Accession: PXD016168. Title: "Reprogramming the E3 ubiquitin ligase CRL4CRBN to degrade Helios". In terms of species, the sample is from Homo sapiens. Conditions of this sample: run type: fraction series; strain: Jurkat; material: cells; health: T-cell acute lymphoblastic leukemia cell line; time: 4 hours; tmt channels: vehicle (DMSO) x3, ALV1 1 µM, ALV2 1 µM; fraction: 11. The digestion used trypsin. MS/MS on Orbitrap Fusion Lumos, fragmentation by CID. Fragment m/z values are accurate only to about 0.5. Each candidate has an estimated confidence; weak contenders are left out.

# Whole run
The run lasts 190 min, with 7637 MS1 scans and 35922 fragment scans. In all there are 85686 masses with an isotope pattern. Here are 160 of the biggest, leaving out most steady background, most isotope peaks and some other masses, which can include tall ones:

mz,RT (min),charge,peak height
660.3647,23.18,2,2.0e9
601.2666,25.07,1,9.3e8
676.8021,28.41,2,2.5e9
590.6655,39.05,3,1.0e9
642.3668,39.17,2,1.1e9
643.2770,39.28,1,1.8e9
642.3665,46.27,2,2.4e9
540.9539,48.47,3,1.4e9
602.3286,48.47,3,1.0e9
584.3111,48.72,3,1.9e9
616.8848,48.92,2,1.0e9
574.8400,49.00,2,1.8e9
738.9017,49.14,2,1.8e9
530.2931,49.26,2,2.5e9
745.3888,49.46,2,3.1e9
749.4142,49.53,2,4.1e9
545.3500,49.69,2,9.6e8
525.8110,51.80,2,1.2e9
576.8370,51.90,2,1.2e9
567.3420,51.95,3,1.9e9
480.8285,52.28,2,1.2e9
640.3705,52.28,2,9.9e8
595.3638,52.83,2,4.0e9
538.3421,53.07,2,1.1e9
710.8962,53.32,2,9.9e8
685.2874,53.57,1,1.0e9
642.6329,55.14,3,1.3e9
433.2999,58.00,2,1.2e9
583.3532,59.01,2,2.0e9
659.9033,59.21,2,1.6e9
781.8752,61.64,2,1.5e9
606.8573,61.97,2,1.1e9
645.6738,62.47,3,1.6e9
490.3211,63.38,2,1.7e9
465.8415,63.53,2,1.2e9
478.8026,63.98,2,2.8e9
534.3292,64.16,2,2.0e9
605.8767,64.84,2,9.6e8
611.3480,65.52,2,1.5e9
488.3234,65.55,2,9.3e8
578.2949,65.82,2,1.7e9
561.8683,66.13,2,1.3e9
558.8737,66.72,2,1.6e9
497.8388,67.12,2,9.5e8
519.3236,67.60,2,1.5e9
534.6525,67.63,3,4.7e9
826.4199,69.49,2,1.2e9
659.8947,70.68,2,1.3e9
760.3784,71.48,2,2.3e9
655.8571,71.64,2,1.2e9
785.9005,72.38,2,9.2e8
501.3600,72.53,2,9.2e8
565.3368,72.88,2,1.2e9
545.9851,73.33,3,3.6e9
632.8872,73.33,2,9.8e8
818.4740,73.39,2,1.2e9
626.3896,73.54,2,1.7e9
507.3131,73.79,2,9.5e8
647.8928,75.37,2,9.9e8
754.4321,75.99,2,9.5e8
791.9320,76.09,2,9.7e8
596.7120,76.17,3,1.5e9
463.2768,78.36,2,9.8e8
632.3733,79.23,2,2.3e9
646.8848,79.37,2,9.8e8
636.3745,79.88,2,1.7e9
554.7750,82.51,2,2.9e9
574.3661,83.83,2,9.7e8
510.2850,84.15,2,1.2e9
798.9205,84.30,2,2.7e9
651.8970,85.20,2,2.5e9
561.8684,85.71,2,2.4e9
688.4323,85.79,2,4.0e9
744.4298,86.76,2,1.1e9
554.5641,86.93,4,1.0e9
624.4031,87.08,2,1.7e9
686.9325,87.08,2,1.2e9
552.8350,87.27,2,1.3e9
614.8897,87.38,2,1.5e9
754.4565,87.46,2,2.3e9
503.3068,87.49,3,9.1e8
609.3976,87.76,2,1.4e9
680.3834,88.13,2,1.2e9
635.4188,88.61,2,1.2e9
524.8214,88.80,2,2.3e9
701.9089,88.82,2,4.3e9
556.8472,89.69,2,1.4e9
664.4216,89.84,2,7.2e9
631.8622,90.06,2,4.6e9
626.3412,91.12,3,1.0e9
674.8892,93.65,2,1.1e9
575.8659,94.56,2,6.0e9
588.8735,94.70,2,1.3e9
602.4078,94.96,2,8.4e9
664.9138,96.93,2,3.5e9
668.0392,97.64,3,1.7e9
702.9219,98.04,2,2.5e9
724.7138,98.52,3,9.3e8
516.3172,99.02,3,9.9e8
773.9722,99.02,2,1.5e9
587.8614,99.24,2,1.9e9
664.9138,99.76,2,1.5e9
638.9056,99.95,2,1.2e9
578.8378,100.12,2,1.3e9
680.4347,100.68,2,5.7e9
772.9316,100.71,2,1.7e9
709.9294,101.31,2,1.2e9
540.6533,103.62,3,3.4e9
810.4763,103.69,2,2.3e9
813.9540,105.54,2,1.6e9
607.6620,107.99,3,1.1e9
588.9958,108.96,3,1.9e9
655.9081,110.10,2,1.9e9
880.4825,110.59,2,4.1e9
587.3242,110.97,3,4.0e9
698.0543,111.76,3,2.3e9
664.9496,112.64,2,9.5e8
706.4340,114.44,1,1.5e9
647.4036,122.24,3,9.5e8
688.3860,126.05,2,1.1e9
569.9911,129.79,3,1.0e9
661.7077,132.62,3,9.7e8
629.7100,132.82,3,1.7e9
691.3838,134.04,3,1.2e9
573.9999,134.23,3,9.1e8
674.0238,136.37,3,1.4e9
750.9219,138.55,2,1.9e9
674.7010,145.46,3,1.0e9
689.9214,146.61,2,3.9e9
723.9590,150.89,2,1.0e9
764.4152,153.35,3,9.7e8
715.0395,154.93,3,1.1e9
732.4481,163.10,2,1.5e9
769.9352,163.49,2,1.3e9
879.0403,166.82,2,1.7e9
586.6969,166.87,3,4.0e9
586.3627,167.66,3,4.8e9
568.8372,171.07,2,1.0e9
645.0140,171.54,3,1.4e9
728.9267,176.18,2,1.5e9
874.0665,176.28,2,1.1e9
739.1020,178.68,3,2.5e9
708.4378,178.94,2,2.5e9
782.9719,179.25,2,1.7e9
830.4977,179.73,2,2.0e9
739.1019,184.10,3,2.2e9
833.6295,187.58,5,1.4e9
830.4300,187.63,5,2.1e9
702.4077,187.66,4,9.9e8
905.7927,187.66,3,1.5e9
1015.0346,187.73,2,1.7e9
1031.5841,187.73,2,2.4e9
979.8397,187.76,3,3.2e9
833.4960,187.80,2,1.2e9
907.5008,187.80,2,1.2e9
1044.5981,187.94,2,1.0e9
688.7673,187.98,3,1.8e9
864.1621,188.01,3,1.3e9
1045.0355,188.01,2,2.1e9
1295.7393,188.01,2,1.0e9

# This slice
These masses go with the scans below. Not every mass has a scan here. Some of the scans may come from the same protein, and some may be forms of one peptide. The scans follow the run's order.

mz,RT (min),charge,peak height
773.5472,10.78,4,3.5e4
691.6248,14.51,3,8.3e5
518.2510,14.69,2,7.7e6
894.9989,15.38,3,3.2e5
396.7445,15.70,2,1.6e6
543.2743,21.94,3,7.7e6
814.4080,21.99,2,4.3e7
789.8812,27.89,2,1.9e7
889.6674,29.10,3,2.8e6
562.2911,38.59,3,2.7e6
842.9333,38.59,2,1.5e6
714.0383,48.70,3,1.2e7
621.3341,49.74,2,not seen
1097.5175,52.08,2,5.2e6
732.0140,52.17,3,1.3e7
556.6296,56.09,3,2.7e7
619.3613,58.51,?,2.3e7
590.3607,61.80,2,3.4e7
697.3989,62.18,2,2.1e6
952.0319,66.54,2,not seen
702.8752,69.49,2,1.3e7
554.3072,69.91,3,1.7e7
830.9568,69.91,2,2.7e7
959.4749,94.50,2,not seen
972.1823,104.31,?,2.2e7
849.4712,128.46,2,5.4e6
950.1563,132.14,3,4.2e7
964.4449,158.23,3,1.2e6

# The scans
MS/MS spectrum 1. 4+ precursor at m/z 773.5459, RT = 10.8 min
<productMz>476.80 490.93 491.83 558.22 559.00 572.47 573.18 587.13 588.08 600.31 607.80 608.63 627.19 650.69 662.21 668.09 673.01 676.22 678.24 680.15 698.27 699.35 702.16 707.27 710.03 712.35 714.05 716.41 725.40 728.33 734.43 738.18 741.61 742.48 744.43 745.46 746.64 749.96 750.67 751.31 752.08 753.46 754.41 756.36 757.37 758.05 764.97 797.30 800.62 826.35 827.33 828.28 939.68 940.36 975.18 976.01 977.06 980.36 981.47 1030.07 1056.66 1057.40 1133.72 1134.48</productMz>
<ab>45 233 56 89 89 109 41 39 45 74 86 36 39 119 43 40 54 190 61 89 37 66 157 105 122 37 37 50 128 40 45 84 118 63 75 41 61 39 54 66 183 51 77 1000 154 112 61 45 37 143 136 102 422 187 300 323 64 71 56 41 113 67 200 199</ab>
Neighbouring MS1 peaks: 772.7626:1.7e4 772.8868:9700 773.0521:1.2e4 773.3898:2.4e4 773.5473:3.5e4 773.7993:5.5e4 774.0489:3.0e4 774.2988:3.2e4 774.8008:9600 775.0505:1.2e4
Assigned peaks:
m/z 716.41: y11²⁺
m/z 939.68: y15²⁺
m/z 975.18: y16²⁺
m/z 1056.66: y17²⁺
m/z 1133.72: y19²⁺
m/z 756.36: y19³⁺
m/z 826.35: b4
m/z 980.36: b6
m/z 725.40: y5-H2O
m/z 607.80: y14³⁺ or b8²⁺
m/z 981.47: b6 M+1
Possible identities:
- (tmt)-C(cam)EC(cam)M(ox)PGYAGDNC(cam)SENQDDC(cam)RDHR, probability 0.90

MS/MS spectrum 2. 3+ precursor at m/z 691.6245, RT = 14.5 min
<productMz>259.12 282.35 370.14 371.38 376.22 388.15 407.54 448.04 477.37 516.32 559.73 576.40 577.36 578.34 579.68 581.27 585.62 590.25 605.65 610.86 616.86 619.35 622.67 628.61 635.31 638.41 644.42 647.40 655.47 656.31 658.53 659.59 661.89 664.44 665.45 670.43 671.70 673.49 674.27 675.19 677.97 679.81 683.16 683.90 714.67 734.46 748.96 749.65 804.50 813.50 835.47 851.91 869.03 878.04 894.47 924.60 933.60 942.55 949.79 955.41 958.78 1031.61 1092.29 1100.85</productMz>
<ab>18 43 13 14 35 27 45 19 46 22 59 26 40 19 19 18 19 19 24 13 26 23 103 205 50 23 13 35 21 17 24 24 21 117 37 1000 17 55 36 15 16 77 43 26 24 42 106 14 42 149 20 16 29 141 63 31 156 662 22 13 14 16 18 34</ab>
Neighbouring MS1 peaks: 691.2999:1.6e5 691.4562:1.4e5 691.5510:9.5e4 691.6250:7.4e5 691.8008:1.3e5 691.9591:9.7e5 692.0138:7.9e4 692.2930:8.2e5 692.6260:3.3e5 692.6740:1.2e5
Assigned peaks:
m/z 635.31: y5
m/z 734.46: y6
m/z 894.47: y7
m/z 516.32: y8²⁺
m/z 559.73: y9²⁺
m/z 628.61: y10²⁺
m/z 748.96: y12²⁺
m/z 813.50: y13²⁺
m/z 878.04: y14²⁺
m/z 942.55: y15²⁺
m/z 577.36: b4
m/z 670.43: b10²⁺
m/z 933.60: y15-H2O²⁺
m/z 578.34: b4 M+1
Possible identities:
- (ac)-M(ox)EEELQHSHC(cam)VNC(cam)VSR, probability 0.99

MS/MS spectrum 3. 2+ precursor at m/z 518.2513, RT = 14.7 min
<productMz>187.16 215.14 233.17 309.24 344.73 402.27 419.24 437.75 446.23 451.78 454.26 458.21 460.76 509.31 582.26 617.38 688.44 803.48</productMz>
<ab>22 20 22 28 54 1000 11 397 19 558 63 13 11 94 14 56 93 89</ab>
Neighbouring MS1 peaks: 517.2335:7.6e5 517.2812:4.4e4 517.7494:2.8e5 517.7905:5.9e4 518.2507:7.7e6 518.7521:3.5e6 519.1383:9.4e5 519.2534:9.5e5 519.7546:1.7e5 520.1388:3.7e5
Assigned peaks:
m/z 233.17: y2
m/z 419.24: y4
m/z 582.26: y5
m/z 454.26: b2
m/z 617.38: b3
m/z 688.44: b4
m/z 344.73: b4²⁺
m/z 803.48: b5
m/z 402.27: b5²⁺
m/z 451.78: b6²⁺
m/z 215.14: y2-H2O
m/z 509.31: precursor-H2O²⁺
Possible identities:
- (tmt)-SHYADVD, probability 0.99

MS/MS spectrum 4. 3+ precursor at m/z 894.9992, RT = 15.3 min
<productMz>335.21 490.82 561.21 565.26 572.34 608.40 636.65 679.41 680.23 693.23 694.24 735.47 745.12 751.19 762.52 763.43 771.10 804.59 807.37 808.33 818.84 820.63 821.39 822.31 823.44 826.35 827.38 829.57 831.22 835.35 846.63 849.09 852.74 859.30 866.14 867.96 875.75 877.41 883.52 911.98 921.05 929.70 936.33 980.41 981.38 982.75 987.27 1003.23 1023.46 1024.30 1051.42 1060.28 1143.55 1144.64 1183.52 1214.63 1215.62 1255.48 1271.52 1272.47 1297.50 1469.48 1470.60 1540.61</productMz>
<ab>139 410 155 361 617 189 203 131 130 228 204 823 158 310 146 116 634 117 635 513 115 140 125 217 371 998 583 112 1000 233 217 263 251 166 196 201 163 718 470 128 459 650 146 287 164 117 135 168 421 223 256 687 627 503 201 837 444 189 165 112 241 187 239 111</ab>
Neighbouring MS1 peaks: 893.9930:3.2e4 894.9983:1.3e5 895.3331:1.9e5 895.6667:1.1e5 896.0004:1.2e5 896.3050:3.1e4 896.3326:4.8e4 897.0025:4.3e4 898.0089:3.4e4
Against scan 1, the neutral mass is about 408.18 Da lighter. Recurring here: that scan's b4 and b6. Moved by the same mass, divided by the ion's charge: that scan's y15²⁺ to 735.47 (y12²⁺ here), y16²⁺ to 771.10 (y13²⁺ here), y17²⁺ to 852.74 (y14²⁺ here), y19²⁺ to 929.70 (y16²⁺ here).
Assigned peaks:
m/z 335.21: y2
m/z 565.26: y4
m/z 693.23: y5
m/z 807.37: y6
m/z 936.33: y7
m/z 1023.46: y8
m/z 1183.52: y9
m/z 1297.50: y10
m/z 1469.48: y12
m/z 735.47: y12²⁺
m/z 1540.61: y13
m/z 771.10: y13²⁺
m/z 852.74: y14²⁺
m/z 929.70: y16²⁺
m/z 1003.23: y17²⁺
m/z 679.41: b3
m/z 826.35: b4
m/z 980.41: b6
m/z 1143.55: b7
m/z 1214.63: b8
m/z 1271.52: b9
m/z 751.19: b11²⁺
m/z 831.22: b12²⁺
m/z 1060.28: b16²⁺
m/z 827.38: b4 M+1
m/z 981.38: b6 M+1
m/z 1024.30: y8 M+1
m/z 1144.64: b7 M+1
m/z 1215.62: b8 M+1
m/z 1272.47: b9 M+1
Possible identities:
- (tmt)-C(cam)EC(cam)M(ox)PGYAGDNC(cam)SENQDDC(cam)R, probability 0.99

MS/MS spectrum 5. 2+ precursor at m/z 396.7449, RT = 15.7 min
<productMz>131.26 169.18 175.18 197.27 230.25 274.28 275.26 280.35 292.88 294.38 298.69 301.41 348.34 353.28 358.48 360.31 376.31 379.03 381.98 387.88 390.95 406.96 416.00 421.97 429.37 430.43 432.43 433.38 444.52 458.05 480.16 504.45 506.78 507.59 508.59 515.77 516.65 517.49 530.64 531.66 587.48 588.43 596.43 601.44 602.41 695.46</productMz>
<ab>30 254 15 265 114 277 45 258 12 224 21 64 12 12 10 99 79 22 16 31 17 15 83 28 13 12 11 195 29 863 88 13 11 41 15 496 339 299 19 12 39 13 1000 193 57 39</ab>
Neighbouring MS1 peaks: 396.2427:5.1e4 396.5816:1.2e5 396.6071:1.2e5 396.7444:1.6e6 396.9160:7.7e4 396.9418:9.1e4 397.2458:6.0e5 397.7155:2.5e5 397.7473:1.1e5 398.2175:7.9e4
Assigned peaks: no assignments
Possible identities: no peptide assigned

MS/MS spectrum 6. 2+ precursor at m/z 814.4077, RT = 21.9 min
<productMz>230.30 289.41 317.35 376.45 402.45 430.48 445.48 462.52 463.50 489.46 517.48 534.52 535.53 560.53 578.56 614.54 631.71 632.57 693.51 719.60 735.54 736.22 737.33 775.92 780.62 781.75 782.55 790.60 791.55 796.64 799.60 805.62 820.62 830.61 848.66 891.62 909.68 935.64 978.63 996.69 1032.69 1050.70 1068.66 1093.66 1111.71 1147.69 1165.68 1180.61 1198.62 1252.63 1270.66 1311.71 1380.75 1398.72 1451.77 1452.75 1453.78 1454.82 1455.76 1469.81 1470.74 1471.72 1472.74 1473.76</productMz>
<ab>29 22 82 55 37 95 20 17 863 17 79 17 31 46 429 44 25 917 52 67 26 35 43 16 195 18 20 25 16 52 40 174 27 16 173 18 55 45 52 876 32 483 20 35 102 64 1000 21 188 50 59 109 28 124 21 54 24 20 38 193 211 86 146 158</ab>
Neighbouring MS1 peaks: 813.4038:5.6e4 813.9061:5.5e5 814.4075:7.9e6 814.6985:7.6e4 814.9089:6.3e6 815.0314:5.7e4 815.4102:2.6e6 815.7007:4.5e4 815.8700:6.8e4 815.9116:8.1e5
Assigned peaks:
m/z 376.45: y1
m/z 463.50: y2
m/z 578.56: y3
m/z 693.51: y4
m/z 780.62: y5
m/z 909.68: y6
m/z 996.69: y7
m/z 1111.71: y8
m/z 1198.62: y9
m/z 1311.71: y10
m/z 317.35: b1
m/z 430.48: b2
m/z 517.48: b3
m/z 632.57: b4
m/z 719.60: b5
m/z 848.66: b6
m/z 935.64: b7
m/z 1050.70: b8
m/z 1165.68: b9
m/z 1252.63: b10
m/z 445.48: y2-H2O
m/z 560.53: y3-H2O
m/z 891.62: y6-H2O
m/z 978.63: y7-H2O
m/z 1093.66: y8-H2O
m/z 1180.61: y9-H2O
m/z 614.54: b4-H2O
m/z 830.61: b6-H2O
m/z 1032.69: b8-H2O
m/z 1147.69: b9-H2O
m/z 289.41: a1
m/z 402.45: a2
m/z 489.46: a3
m/z 820.62: a6
m/z 805.62: precursor-H2O²⁺
m/z 781.75: y5 M+1
Possible identities:
- (tmt)-SLSDSESDDSK(tmt), probability 0.99

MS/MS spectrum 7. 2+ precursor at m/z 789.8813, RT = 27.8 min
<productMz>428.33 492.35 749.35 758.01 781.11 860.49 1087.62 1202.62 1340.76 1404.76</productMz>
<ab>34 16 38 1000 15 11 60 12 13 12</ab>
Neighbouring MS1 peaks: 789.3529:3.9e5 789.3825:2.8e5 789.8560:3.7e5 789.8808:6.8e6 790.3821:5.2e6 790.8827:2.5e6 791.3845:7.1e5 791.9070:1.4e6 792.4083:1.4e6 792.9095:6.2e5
Assigned peaks:
m/z 860.49: y6
m/z 1087.62: y8
m/z 1202.62: y9
m/z 492.35: b2
m/z 1404.76: b9
Possible identities:
- (tmt)-M(ox)DQVNWQQER, probability 0.90

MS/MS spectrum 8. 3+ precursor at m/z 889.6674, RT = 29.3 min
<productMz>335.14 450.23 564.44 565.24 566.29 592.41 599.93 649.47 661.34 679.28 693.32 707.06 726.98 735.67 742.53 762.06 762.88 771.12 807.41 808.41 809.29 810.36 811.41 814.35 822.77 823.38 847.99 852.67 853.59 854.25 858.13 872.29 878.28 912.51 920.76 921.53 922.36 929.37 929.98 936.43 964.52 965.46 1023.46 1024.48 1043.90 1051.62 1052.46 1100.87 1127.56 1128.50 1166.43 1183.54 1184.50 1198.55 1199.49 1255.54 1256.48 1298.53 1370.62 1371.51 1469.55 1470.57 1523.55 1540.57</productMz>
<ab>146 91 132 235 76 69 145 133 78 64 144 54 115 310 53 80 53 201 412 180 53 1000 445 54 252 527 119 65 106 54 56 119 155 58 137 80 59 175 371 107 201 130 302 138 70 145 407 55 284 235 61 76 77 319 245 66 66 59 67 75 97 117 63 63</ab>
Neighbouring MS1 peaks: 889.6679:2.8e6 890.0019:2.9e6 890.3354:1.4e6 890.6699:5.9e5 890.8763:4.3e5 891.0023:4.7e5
Compared with scan 4, the neutral mass is about 16.00 Da lighter. Shared peaks include scan 4's y7, y8, y9, y12, y12²⁺, y13, y13²⁺ and y16²⁺. Shifted by that mass: scan 4's b4 to 810.36, b6 to 964.52, b7 to 1127.56, b8 to 1198.55, b9 to 1255.54.
Assigned peaks:
m/z 335.14: y2
m/z 450.23: y3
m/z 565.24: y4
m/z 693.32: y5
m/z 807.41: y6
m/z 936.43: y7
m/z 1023.46: y8
m/z 1183.54: y9
m/z 592.41: y9²⁺
m/z 649.47: y10²⁺
m/z 707.06: y11²⁺
m/z 1469.55: y12
m/z 735.67: y12²⁺
m/z 1540.57: y13
m/z 771.12: y13²⁺
m/z 929.37: y16²⁺
m/z 679.28: b3
m/z 810.36: b4
m/z 964.52: b6
m/z 1127.56: b7
m/z 564.44: b7²⁺
m/z 1198.55: b8
m/z 599.93: b8²⁺
m/z 1255.54: b9
m/z 1370.62: b10
m/z 822.77: b12²⁺
m/z 1166.43: y9-NH3
m/z 1523.55: y13-NH3
m/z 762.06: y13-H2O²⁺
m/z 661.34: b3-H2O
m/z 566.29: y4 M+1
m/z 808.41: y6 M+1
m/z 811.41: b4 M+1
m/z 965.46: b6 M+1
m/z 1024.48: y8 M+1
m/z 1128.50: b7 M+1
m/z 1199.49: b8 M+1
m/z 1256.48: b9 M+1
Possible identities:
- (tmt)-C(cam)EC(cam)MPGYAGDNC(cam)SENQDDC(cam)R, probability 0.99

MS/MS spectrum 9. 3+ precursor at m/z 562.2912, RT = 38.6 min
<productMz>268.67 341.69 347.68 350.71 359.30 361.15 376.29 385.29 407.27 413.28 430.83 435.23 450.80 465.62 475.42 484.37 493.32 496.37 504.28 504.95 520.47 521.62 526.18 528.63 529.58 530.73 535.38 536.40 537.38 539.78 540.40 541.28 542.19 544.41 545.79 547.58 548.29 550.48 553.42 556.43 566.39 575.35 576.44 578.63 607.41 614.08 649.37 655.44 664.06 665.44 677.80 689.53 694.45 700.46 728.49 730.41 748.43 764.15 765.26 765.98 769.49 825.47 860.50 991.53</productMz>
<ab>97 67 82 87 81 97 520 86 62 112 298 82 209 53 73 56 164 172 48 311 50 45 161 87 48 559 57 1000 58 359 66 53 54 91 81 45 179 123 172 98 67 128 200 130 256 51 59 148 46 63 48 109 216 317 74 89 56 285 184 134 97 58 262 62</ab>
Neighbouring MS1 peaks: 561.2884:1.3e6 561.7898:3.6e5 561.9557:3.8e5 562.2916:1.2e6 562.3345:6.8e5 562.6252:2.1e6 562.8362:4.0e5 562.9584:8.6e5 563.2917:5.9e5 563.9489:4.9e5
Assigned peaks:
m/z 376.29: y1
m/z 536.40: y2
m/z 268.67: y2²⁺
m/z 607.41: y3
m/z 694.45: y4
m/z 825.47: y5
m/z 413.28: y5²⁺
m/z 493.32: y6²⁺
m/z 700.46: b5
m/z 350.71: b5²⁺
m/z 860.50: b6
m/z 430.83: b6²⁺
m/z 991.53: b7
m/z 496.37: b7²⁺
m/z 539.78: b8²⁺
m/z 575.35: b9²⁺
m/z 655.44: b10²⁺
m/z 359.30: y1-NH3
m/z 484.37: y6-H2O²⁺
m/z 530.73: b8-H2O²⁺
m/z 566.39: b9-H2O²⁺
m/z 556.43: precursor-H2O³⁺
m/z 537.38: y2 M+1
Possible identities:
- (tmt)-VAQTAC(cam)MSAC(cam)K(tmt), probability 0.99

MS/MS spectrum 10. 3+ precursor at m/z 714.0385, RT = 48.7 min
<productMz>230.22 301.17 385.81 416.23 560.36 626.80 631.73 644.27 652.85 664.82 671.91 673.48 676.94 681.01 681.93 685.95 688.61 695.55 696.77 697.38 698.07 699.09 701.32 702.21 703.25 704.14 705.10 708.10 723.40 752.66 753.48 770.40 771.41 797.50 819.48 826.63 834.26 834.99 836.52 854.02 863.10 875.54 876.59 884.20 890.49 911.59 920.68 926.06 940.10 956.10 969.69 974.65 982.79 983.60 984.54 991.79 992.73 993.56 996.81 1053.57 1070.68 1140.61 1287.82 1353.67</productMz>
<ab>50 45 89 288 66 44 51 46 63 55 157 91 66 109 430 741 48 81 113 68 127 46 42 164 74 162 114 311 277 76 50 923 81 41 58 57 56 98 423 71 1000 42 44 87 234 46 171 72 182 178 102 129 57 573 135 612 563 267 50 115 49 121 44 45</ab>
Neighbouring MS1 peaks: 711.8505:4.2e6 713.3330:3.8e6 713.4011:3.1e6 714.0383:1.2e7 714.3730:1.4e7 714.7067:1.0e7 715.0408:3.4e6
Assigned peaks:
m/z 673.48: y6
m/z 770.40: y7
m/z 385.81: y7²⁺
m/z 652.85: y12²⁺
m/z 863.10: y16²⁺
m/z 920.68: y17²⁺
m/z 301.17: b1
m/z 416.23: b2
m/z 560.36: b4
m/z 723.40: b5
m/z 836.52: b6
m/z 685.95: b11²⁺
m/z 826.63: b14²⁺
m/z 890.49: b15²⁺
m/z 940.10: b16²⁺
m/z 1140.61: y11-NH3
m/z 854.02: y16-H2O²⁺
m/z 911.59: y17-H2O²⁺
m/z 1353.67: b11-NH3
m/z 676.94: b11-H2O²⁺
m/z 974.65: b17-H2O²⁺
m/z 983.60: b17²⁺ or b7
m/z 1053.57: y10-NH3 or b8-NH3
m/z 708.10: precursor-H2O³⁺
m/z 771.41: y7 M+1
Possible identities:
- (tmt)-ADSGYLFSGSRPPSQVSR, probability 0.99

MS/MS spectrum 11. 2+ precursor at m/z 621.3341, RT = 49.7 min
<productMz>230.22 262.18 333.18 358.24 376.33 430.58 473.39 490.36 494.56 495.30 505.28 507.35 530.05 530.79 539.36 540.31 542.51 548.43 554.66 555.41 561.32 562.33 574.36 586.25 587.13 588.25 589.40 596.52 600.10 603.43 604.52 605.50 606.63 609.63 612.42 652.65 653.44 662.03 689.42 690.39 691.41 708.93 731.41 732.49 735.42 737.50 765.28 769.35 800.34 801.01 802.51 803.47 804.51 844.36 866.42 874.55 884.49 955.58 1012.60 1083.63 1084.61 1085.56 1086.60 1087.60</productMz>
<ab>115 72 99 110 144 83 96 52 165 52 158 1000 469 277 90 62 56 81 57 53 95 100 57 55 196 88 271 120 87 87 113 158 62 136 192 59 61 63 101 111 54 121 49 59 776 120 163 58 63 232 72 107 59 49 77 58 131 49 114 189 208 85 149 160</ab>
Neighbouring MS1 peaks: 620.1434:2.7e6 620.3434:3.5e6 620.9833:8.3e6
Assigned peaks:
m/z 376.33: y1
m/z 507.35: y2
m/z 737.50: y4
m/z 884.49: y5
m/z 955.58: y6
m/z 358.24: b2
m/z 505.28: b3
m/z 735.42: b5
m/z 866.42: b6
m/z 490.36: y2-NH3
m/z 612.42: precursor-H2O²⁺
Possible identities:
- (tmt)-GAFDDMK(tmt), probability 0.98

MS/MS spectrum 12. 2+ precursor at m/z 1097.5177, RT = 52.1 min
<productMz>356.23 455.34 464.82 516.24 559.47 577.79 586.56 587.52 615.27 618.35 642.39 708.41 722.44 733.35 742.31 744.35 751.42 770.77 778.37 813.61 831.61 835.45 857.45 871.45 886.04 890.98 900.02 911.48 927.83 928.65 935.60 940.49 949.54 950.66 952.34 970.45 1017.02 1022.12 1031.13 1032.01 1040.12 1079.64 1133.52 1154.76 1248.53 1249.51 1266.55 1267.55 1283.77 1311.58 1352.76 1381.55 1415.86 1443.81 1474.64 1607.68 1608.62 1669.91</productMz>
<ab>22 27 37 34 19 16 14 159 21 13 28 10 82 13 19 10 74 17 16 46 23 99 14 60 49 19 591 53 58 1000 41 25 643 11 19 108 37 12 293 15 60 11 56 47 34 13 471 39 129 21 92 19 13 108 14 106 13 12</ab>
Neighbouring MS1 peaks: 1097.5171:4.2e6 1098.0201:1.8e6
Assigned peaks:
m/z 751.42: y6
m/z 1266.55: y10
m/z 1607.68: y13
m/z 587.52: b1
m/z 813.61: b3
m/z 928.65: b4
m/z 1154.76: b6
m/z 1283.77: b7
m/z 642.39: b7²⁺
m/z 1443.81: b8
m/z 722.44: b8²⁺
m/z 1669.91: b10
m/z 835.45: b10²⁺
m/z 900.02: b11²⁺
m/z 949.54: b12²⁺
m/z 1031.13: b13²⁺
m/z 1248.53: y10-H2O
m/z 559.47: a1
m/z 1249.51: y10-H2O M+1
m/z 1267.55: y10 M+1
m/z 1608.62: y13 M+1
Possible identities:
- (tmt)-K(tmt)PEDPEEC(cam)PEEVYD, probability 0.99

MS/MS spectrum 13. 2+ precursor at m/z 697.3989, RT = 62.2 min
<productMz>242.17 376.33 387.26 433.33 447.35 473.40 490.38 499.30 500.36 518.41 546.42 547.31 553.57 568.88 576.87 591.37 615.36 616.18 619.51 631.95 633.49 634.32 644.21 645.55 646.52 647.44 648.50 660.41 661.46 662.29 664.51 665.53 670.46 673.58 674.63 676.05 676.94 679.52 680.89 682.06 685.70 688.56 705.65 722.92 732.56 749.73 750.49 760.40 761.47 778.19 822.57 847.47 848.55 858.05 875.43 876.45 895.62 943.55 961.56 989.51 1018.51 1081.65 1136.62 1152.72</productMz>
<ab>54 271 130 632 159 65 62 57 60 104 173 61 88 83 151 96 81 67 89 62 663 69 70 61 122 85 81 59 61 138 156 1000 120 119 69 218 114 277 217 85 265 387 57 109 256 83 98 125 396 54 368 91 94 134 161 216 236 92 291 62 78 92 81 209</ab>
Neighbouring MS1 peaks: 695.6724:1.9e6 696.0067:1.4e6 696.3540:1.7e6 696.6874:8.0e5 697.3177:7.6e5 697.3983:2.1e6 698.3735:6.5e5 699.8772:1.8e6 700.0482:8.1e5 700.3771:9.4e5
Assigned peaks:
m/z 376.33: y1
m/z 433.33: y2
m/z 546.42: y3
m/z 633.49: y4
m/z 732.56: y5
m/z 895.62: y6
m/z 1081.65: y8
m/z 1152.72: y9
m/z 576.87: y9²⁺
m/z 242.17: b2
m/z 499.30: b5
m/z 662.29: b6
m/z 761.47: b7
m/z 848.55: b8
m/z 961.56: b9
m/z 1018.51: b10
m/z 631.95: y10-H2O²⁺
m/z 943.55: b9-H2O
m/z 688.56: precursor-H2O²⁺
m/z 547.31: y3 M+1
m/z 634.32: y4 M+1
Possible identities:
- LQAGEYVSLGK(tmt), probability 0.99

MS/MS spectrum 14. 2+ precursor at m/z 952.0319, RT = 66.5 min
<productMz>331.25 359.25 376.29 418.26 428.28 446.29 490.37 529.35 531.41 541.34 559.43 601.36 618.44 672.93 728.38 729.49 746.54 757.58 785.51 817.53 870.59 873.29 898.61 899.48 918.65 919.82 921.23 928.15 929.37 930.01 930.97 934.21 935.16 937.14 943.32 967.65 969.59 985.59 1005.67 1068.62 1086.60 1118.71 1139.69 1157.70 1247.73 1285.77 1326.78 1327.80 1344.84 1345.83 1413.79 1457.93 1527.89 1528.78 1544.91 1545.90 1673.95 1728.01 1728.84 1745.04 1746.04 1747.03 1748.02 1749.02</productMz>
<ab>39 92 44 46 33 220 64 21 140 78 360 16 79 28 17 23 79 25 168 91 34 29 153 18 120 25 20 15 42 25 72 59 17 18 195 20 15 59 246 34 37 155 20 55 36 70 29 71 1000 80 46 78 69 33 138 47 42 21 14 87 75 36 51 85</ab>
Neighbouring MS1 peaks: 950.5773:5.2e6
Assigned peaks:
m/z 376.29: y1
m/z 490.37: y2
m/z 618.44: y3
m/z 746.54: y4
m/z 817.53: y5
m/z 918.65: y6
m/z 1005.67: y7
m/z 1118.71: y8
m/z 1247.73: y9
m/z 1344.84: y10
m/z 672.93: y10²⁺
m/z 1457.93: y11
m/z 1544.91: y12
m/z 359.25: b1
m/z 446.29: b2
m/z 559.43: b3
m/z 785.51: b5
m/z 898.61: b6
m/z 985.59: b7
m/z 1086.60: b8
m/z 1157.70: b9
m/z 1285.77: b10
m/z 1413.79: b11
m/z 1326.78: y10-H2O
m/z 1327.80: y10-NH3
m/z 428.28: b2-H2O
m/z 541.34: b3-H2O
m/z 967.65: b7-H2O
m/z 1068.62: b8-H2O
m/z 1139.69: b9-H2O
m/z 331.25: a1
m/z 418.26: a2
m/z 531.41: a3
m/z 757.58: a5
m/z 870.59: a6
m/z 943.32: precursor-H2O²⁺
m/z 899.48: b6 M+1
m/z 919.82: y6 M+1
m/z 1345.83: y10 M+1
m/z 1545.90: y12 M+1
Possible identities:
- (tmt)-ESLPELSTAQQNK(tmt), probability 0.99

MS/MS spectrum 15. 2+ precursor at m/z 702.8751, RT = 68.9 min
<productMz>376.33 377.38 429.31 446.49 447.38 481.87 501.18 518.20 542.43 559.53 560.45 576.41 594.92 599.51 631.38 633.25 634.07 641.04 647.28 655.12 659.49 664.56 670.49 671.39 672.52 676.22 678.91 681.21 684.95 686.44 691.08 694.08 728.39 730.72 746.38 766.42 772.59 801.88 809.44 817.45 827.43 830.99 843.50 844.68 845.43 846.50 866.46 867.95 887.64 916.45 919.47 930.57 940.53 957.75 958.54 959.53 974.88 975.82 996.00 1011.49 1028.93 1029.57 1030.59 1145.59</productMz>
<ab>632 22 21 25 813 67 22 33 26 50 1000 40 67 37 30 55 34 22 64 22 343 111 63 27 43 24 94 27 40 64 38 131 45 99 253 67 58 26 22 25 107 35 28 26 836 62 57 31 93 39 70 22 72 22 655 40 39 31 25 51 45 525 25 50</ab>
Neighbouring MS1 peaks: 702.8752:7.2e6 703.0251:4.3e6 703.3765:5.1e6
Assigned peaks:
m/z 376.33: y1
m/z 447.38: y2
m/z 560.45: y3
m/z 659.49: y4
m/z 772.59: y5
m/z 887.64: y6
m/z 518.20: b5
m/z 633.25: b6
m/z 746.38: b7
m/z 845.43: b8
m/z 1029.57: b10
m/z 542.43: y3-H2O
m/z 728.39: b7-H2O
m/z 827.43: b8-H2O
m/z 940.53: b9-H2O
m/z 1011.49: b10-H2O
m/z 817.45: a8
m/z 958.54: b9 or y7
m/z 694.08: precursor-H2O²⁺
m/z 377.38: y1 M+1
m/z 846.50: b8 M+1
m/z 1030.59: b10 M+1
Possible identities:
- DSDEADLVLAK(tmt), probability 0.99

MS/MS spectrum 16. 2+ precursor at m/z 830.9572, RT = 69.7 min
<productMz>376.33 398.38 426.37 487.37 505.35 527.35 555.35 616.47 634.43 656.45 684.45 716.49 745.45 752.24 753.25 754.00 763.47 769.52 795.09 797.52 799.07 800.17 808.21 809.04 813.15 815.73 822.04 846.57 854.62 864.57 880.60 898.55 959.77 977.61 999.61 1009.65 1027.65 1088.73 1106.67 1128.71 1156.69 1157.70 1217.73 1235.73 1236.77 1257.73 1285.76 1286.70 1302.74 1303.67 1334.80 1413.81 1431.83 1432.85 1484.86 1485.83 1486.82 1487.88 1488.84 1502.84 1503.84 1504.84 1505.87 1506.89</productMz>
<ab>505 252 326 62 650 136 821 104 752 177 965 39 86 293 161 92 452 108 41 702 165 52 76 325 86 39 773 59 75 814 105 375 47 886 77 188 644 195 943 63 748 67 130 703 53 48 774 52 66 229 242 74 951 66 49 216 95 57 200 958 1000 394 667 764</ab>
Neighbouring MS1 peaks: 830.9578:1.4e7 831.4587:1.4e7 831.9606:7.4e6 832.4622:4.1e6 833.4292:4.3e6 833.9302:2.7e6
Assigned peaks:
m/z 376.33: y1
m/z 505.35: y2
m/z 634.43: y3
m/z 763.47: y4
m/z 864.57: y5
m/z 977.61: y6
m/z 1106.67: y7
m/z 1235.73: y8
m/z 1334.80: y9
m/z 426.37: b2
m/z 555.35: b3
m/z 684.45: b4
m/z 797.52: b5
m/z 898.55: b6
m/z 1027.65: b7
m/z 1156.69: b8
m/z 1285.76: b9
m/z 487.37: y2-H2O
m/z 616.47: y3-H2O
m/z 745.45: y4-H2O
m/z 846.57: y5-H2O
m/z 1088.73: y7-H2O
m/z 1217.73: y8-H2O
m/z 880.60: b6-H2O
m/z 1009.65: b7-H2O
m/z 398.38: a2
m/z 527.35: a3
m/z 656.45: a4
m/z 769.52: a5
m/z 999.61: a7
m/z 1128.71: a8
m/z 1257.73: a9
m/z 822.04: precursor-H2O²⁺
m/z 1157.70: b8 M+1
m/z 1236.77: y8 M+1
m/z 1286.70: b9 M+1
Possible identities:
- (tmt)-PVEELTEEEK(tmt), probability 0.99

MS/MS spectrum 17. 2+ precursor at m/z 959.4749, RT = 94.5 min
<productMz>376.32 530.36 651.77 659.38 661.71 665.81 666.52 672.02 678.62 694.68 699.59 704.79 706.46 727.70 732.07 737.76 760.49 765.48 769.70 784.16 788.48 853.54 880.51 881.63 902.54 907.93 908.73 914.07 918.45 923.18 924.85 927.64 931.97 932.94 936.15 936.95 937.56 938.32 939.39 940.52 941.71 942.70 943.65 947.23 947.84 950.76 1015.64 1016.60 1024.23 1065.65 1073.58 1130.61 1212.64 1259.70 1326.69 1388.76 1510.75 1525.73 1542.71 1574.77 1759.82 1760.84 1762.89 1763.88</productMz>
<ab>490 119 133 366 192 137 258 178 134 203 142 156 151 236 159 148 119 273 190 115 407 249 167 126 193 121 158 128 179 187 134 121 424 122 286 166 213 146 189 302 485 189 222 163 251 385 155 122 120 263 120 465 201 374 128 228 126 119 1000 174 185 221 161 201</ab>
Assigned peaks:
m/z 376.32: y1
m/z 706.46: y4
m/z 853.54: y5
m/z 1016.60: y6
m/z 1073.58: y7
m/z 1130.61: y8
m/z 1259.70: y9
m/z 1388.76: y10
m/z 1574.77: y11
m/z 530.36: b2
m/z 659.38: b3
m/z 788.48: b4
m/z 902.54: b6
m/z 1065.65: b7
m/z 1212.64: b8
m/z 1326.69: b9
m/z 1542.71: b11
m/z 1525.73: b11-NH3
m/z 760.49: a4
m/z 950.76: precursor-H2O²⁺
Possible identities:
- (tmt)-NWEEGGYFNTDK(tmt), probability 0.99

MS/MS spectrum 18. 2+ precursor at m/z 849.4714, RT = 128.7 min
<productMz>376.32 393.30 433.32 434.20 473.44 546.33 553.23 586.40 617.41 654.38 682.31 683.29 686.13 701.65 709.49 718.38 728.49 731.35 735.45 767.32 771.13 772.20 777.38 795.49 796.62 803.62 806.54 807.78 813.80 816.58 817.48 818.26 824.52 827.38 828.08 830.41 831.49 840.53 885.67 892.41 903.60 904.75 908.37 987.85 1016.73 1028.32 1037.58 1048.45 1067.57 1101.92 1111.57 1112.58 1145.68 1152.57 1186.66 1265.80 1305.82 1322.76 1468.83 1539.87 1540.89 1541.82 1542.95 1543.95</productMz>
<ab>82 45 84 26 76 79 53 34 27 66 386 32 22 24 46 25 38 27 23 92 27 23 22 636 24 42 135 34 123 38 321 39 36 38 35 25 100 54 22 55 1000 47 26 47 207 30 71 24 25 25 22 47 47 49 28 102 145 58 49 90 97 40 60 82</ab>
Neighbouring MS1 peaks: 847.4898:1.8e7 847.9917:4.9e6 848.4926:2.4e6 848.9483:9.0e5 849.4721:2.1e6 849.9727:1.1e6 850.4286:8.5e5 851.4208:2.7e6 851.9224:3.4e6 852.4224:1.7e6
Assigned peaks:
m/z 376.32: y1
m/z 433.32: y2
m/z 546.33: y3
m/z 709.49: y4
m/z 806.54: y5
m/z 903.60: y6
m/z 1016.73: y7
m/z 1145.68: y8
m/z 1305.82: y9
m/z 393.30: b1
m/z 553.23: b2
m/z 682.31: b3
m/z 795.49: b4
m/z 892.41: b5
m/z 1152.57: b7
m/z 1265.80: b8
m/z 1322.76: b9
m/z 777.38: b4-H2O
m/z 654.38: a3
m/z 767.32: a4
m/z 840.53: precursor-H2O²⁺
m/z 434.20: y2 M+1
m/z 683.29: b3 M+1
m/z 796.62: b4 M+1
m/z 904.75: y6 M+1
Possible identities:
- (tmt)-YC(cam)ELPPYLGK(tmt), probability 0.99

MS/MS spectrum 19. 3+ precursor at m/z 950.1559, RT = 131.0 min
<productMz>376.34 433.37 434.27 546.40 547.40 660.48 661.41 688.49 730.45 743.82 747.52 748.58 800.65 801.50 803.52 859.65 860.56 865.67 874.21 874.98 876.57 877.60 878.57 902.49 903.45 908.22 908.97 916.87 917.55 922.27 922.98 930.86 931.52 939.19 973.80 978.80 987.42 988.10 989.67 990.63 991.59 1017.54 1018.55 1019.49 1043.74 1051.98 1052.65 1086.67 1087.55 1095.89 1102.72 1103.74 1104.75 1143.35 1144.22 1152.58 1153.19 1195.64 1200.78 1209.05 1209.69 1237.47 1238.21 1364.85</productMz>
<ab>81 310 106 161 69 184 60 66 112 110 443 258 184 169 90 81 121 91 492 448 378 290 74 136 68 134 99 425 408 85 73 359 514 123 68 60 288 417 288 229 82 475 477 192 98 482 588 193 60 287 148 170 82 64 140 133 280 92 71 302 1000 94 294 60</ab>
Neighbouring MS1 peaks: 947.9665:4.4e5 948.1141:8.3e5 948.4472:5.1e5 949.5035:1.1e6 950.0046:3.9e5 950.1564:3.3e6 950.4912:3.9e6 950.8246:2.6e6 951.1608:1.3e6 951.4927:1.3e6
Assigned peaks:
m/z 376.34: y1
m/z 433.37: y2
m/z 546.40: y3
m/z 660.48: y4
m/z 747.52: y5
m/z 876.57: y6
m/z 989.67: y7
m/z 1102.72: y8
m/z 916.87: y14²⁺
m/z 688.49: b4
m/z 902.49: b6
m/z 1017.54: b7
m/z 743.82: b11²⁺
m/z 800.65: b12²⁺
m/z 874.21: b13²⁺
m/z 930.86: b14²⁺
m/z 987.42: b15²⁺
m/z 1051.98: b16²⁺
m/z 1209.05: b19²⁺
m/z 1237.47: b20²⁺
m/z 730.45: y5-NH3
m/z 803.52: b5 or y12²⁺
m/z 434.27: y2 M+1
m/z 547.40: y3 M+1
m/z 661.41: y4 M+1
m/z 748.58: y5 M+1
m/z 903.45: b6 M+1
m/z 990.63: y7 M+1
Possible identities:
- (tmt)-SHYADVDPENQNFLLESNLGK(tmt), probability 0.99

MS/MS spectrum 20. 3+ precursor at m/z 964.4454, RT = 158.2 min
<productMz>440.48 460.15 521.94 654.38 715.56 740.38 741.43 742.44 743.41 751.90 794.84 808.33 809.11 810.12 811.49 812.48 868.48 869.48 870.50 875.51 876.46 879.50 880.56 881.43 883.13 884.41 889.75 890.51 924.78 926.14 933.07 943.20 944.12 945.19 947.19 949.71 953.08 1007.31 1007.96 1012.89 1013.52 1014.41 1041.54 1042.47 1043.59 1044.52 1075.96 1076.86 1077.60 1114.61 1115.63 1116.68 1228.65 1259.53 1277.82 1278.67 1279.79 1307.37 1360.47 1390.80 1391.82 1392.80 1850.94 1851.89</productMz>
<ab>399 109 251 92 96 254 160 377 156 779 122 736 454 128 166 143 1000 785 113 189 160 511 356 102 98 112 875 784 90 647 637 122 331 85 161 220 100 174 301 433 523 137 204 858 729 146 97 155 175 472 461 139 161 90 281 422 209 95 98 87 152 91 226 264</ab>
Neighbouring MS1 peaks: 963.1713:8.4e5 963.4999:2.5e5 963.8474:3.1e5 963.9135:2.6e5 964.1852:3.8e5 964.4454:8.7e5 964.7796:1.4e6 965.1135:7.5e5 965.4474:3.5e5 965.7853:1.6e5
Assigned peaks:
m/z 740.38: y6
m/z 811.49: y7
m/z 868.48: y8
m/z 1114.61: y10
m/z 1390.80: y12
m/z 1007.31: y17²⁺
m/z 742.44: b4
m/z 879.50: b5
m/z 440.48: b5²⁺
m/z 1042.47: b6
m/z 521.94: b6²⁺
m/z 808.33: b11²⁺
m/z 889.75: b12²⁺
m/z 1012.89: b14²⁺
m/z 1076.86: b16²⁺
m/z 1277.82: b20²⁺
m/z 743.41: b4 M+1
m/z 880.56: b5 M+1
Possible identities:
- (tmt)-DFSYHYPSC(cam)DLYFVGASSEVYR, probability 0.90

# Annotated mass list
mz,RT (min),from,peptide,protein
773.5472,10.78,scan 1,(tmt)-C(cam)EC(cam)M(ox)PGYAGDNC(cam)SENQDDC(cam)RDHR,SLIT1
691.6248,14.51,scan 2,(ac)-M(ox)EEELQHSHC(cam)VNC(cam)VSR,FBXO30
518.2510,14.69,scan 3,(tmt)-SHYADVD,SLC38A2
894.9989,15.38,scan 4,(tmt)-C(cam)EC(cam)M(ox)PGYAGDNC(cam)SENQDDC(cam)R,SLIT1
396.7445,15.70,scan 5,unknown,-
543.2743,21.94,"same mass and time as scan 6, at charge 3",(tmt)-SLSDSESDDSK(tmt),CBX3
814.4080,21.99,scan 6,(tmt)-SLSDSESDDSK(tmt),CBX3
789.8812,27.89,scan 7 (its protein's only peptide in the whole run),(tmt)-M(ox)DQVNWQQER,HBS1L (rests on one peptide)
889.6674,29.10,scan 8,(tmt)-C(cam)EC(cam)MPGYAGDNC(cam)SENQDDC(cam)R,SLIT1
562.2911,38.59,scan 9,(tmt)-VAQTAC(cam)MSAC(cam)K(tmt),EXOC6B
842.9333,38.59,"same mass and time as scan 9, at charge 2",(tmt)-VAQTAC(cam)MSAC(cam)K(tmt),EXOC6B
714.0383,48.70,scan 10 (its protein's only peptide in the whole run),(tmt)-ADSGYLFSGSRPPSQVSR,TMEM201 (rests on one peptide)
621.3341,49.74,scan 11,(tmt)-GAFDDMK(tmt),SLIT1
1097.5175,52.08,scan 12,(tmt)-K(tmt)PEDPEEC(cam)PEEVYD,PSME3IP1
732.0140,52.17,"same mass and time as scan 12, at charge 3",(tmt)-K(tmt)PEDPEEC(cam)PEEVYD,PSME3IP1
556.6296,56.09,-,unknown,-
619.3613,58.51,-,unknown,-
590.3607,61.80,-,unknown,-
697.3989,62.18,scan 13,LQAGEYVSLGK(tmt),ACSL3 (or a close relative)
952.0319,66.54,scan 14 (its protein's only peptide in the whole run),(tmt)-ESLPELSTAQQNK(tmt),COPS7B (rests on one peptide)
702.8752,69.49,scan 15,DSDEADLVLAK(tmt),CBX3
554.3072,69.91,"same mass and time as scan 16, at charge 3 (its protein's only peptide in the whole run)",(tmt)-PVEELTEEEK(tmt),MRPS7 (rests on one peptide)
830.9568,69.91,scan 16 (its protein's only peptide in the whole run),(tmt)-PVEELTEEEK(tmt),MRPS7 (rests on one peptide)
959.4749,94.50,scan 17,(tmt)-NWEEGGYFNTDK(tmt),ACSL3
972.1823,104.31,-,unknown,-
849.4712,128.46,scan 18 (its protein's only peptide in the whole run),(tmt)-YC(cam)ELPPYLGK(tmt),GDPD1 (rests on one peptide)
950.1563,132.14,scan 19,(tmt)-SHYADVDPENQNFLLESNLGK(tmt),SLC38A2
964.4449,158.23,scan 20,(tmt)-DFSYHYPSC(cam)DLYFVGASSEVYR,NOL10

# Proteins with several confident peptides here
- Scans 1, 4, 8 and 11: 3 peptides of Slit homolog 1 protein (SLIT1, O75093). These scans cover residues 103-109 and 1069-1091 of its 1534 residues.
- Scans 3 and 19: 2 peptides of Sodium-coupled neutral amino acid symporter 2 (SLC38A2, Q96QD8). These scans cover residues 39-59 of its 506 residues.
- Scans 6 and 15: 2 peptides of Chromobox protein homolog 3 (CBX3, Q13185). These scans cover residues 93-103 and 144-154 of its 183 residues.
- Scans 13 and 17: 2 peptides of Fatty acid CoA ligase Acsl3 (ACSL3, O95573). These scans cover residues 510-521 and 586-596 of its 720 residues. 1 of the peptides could also come from a close relative.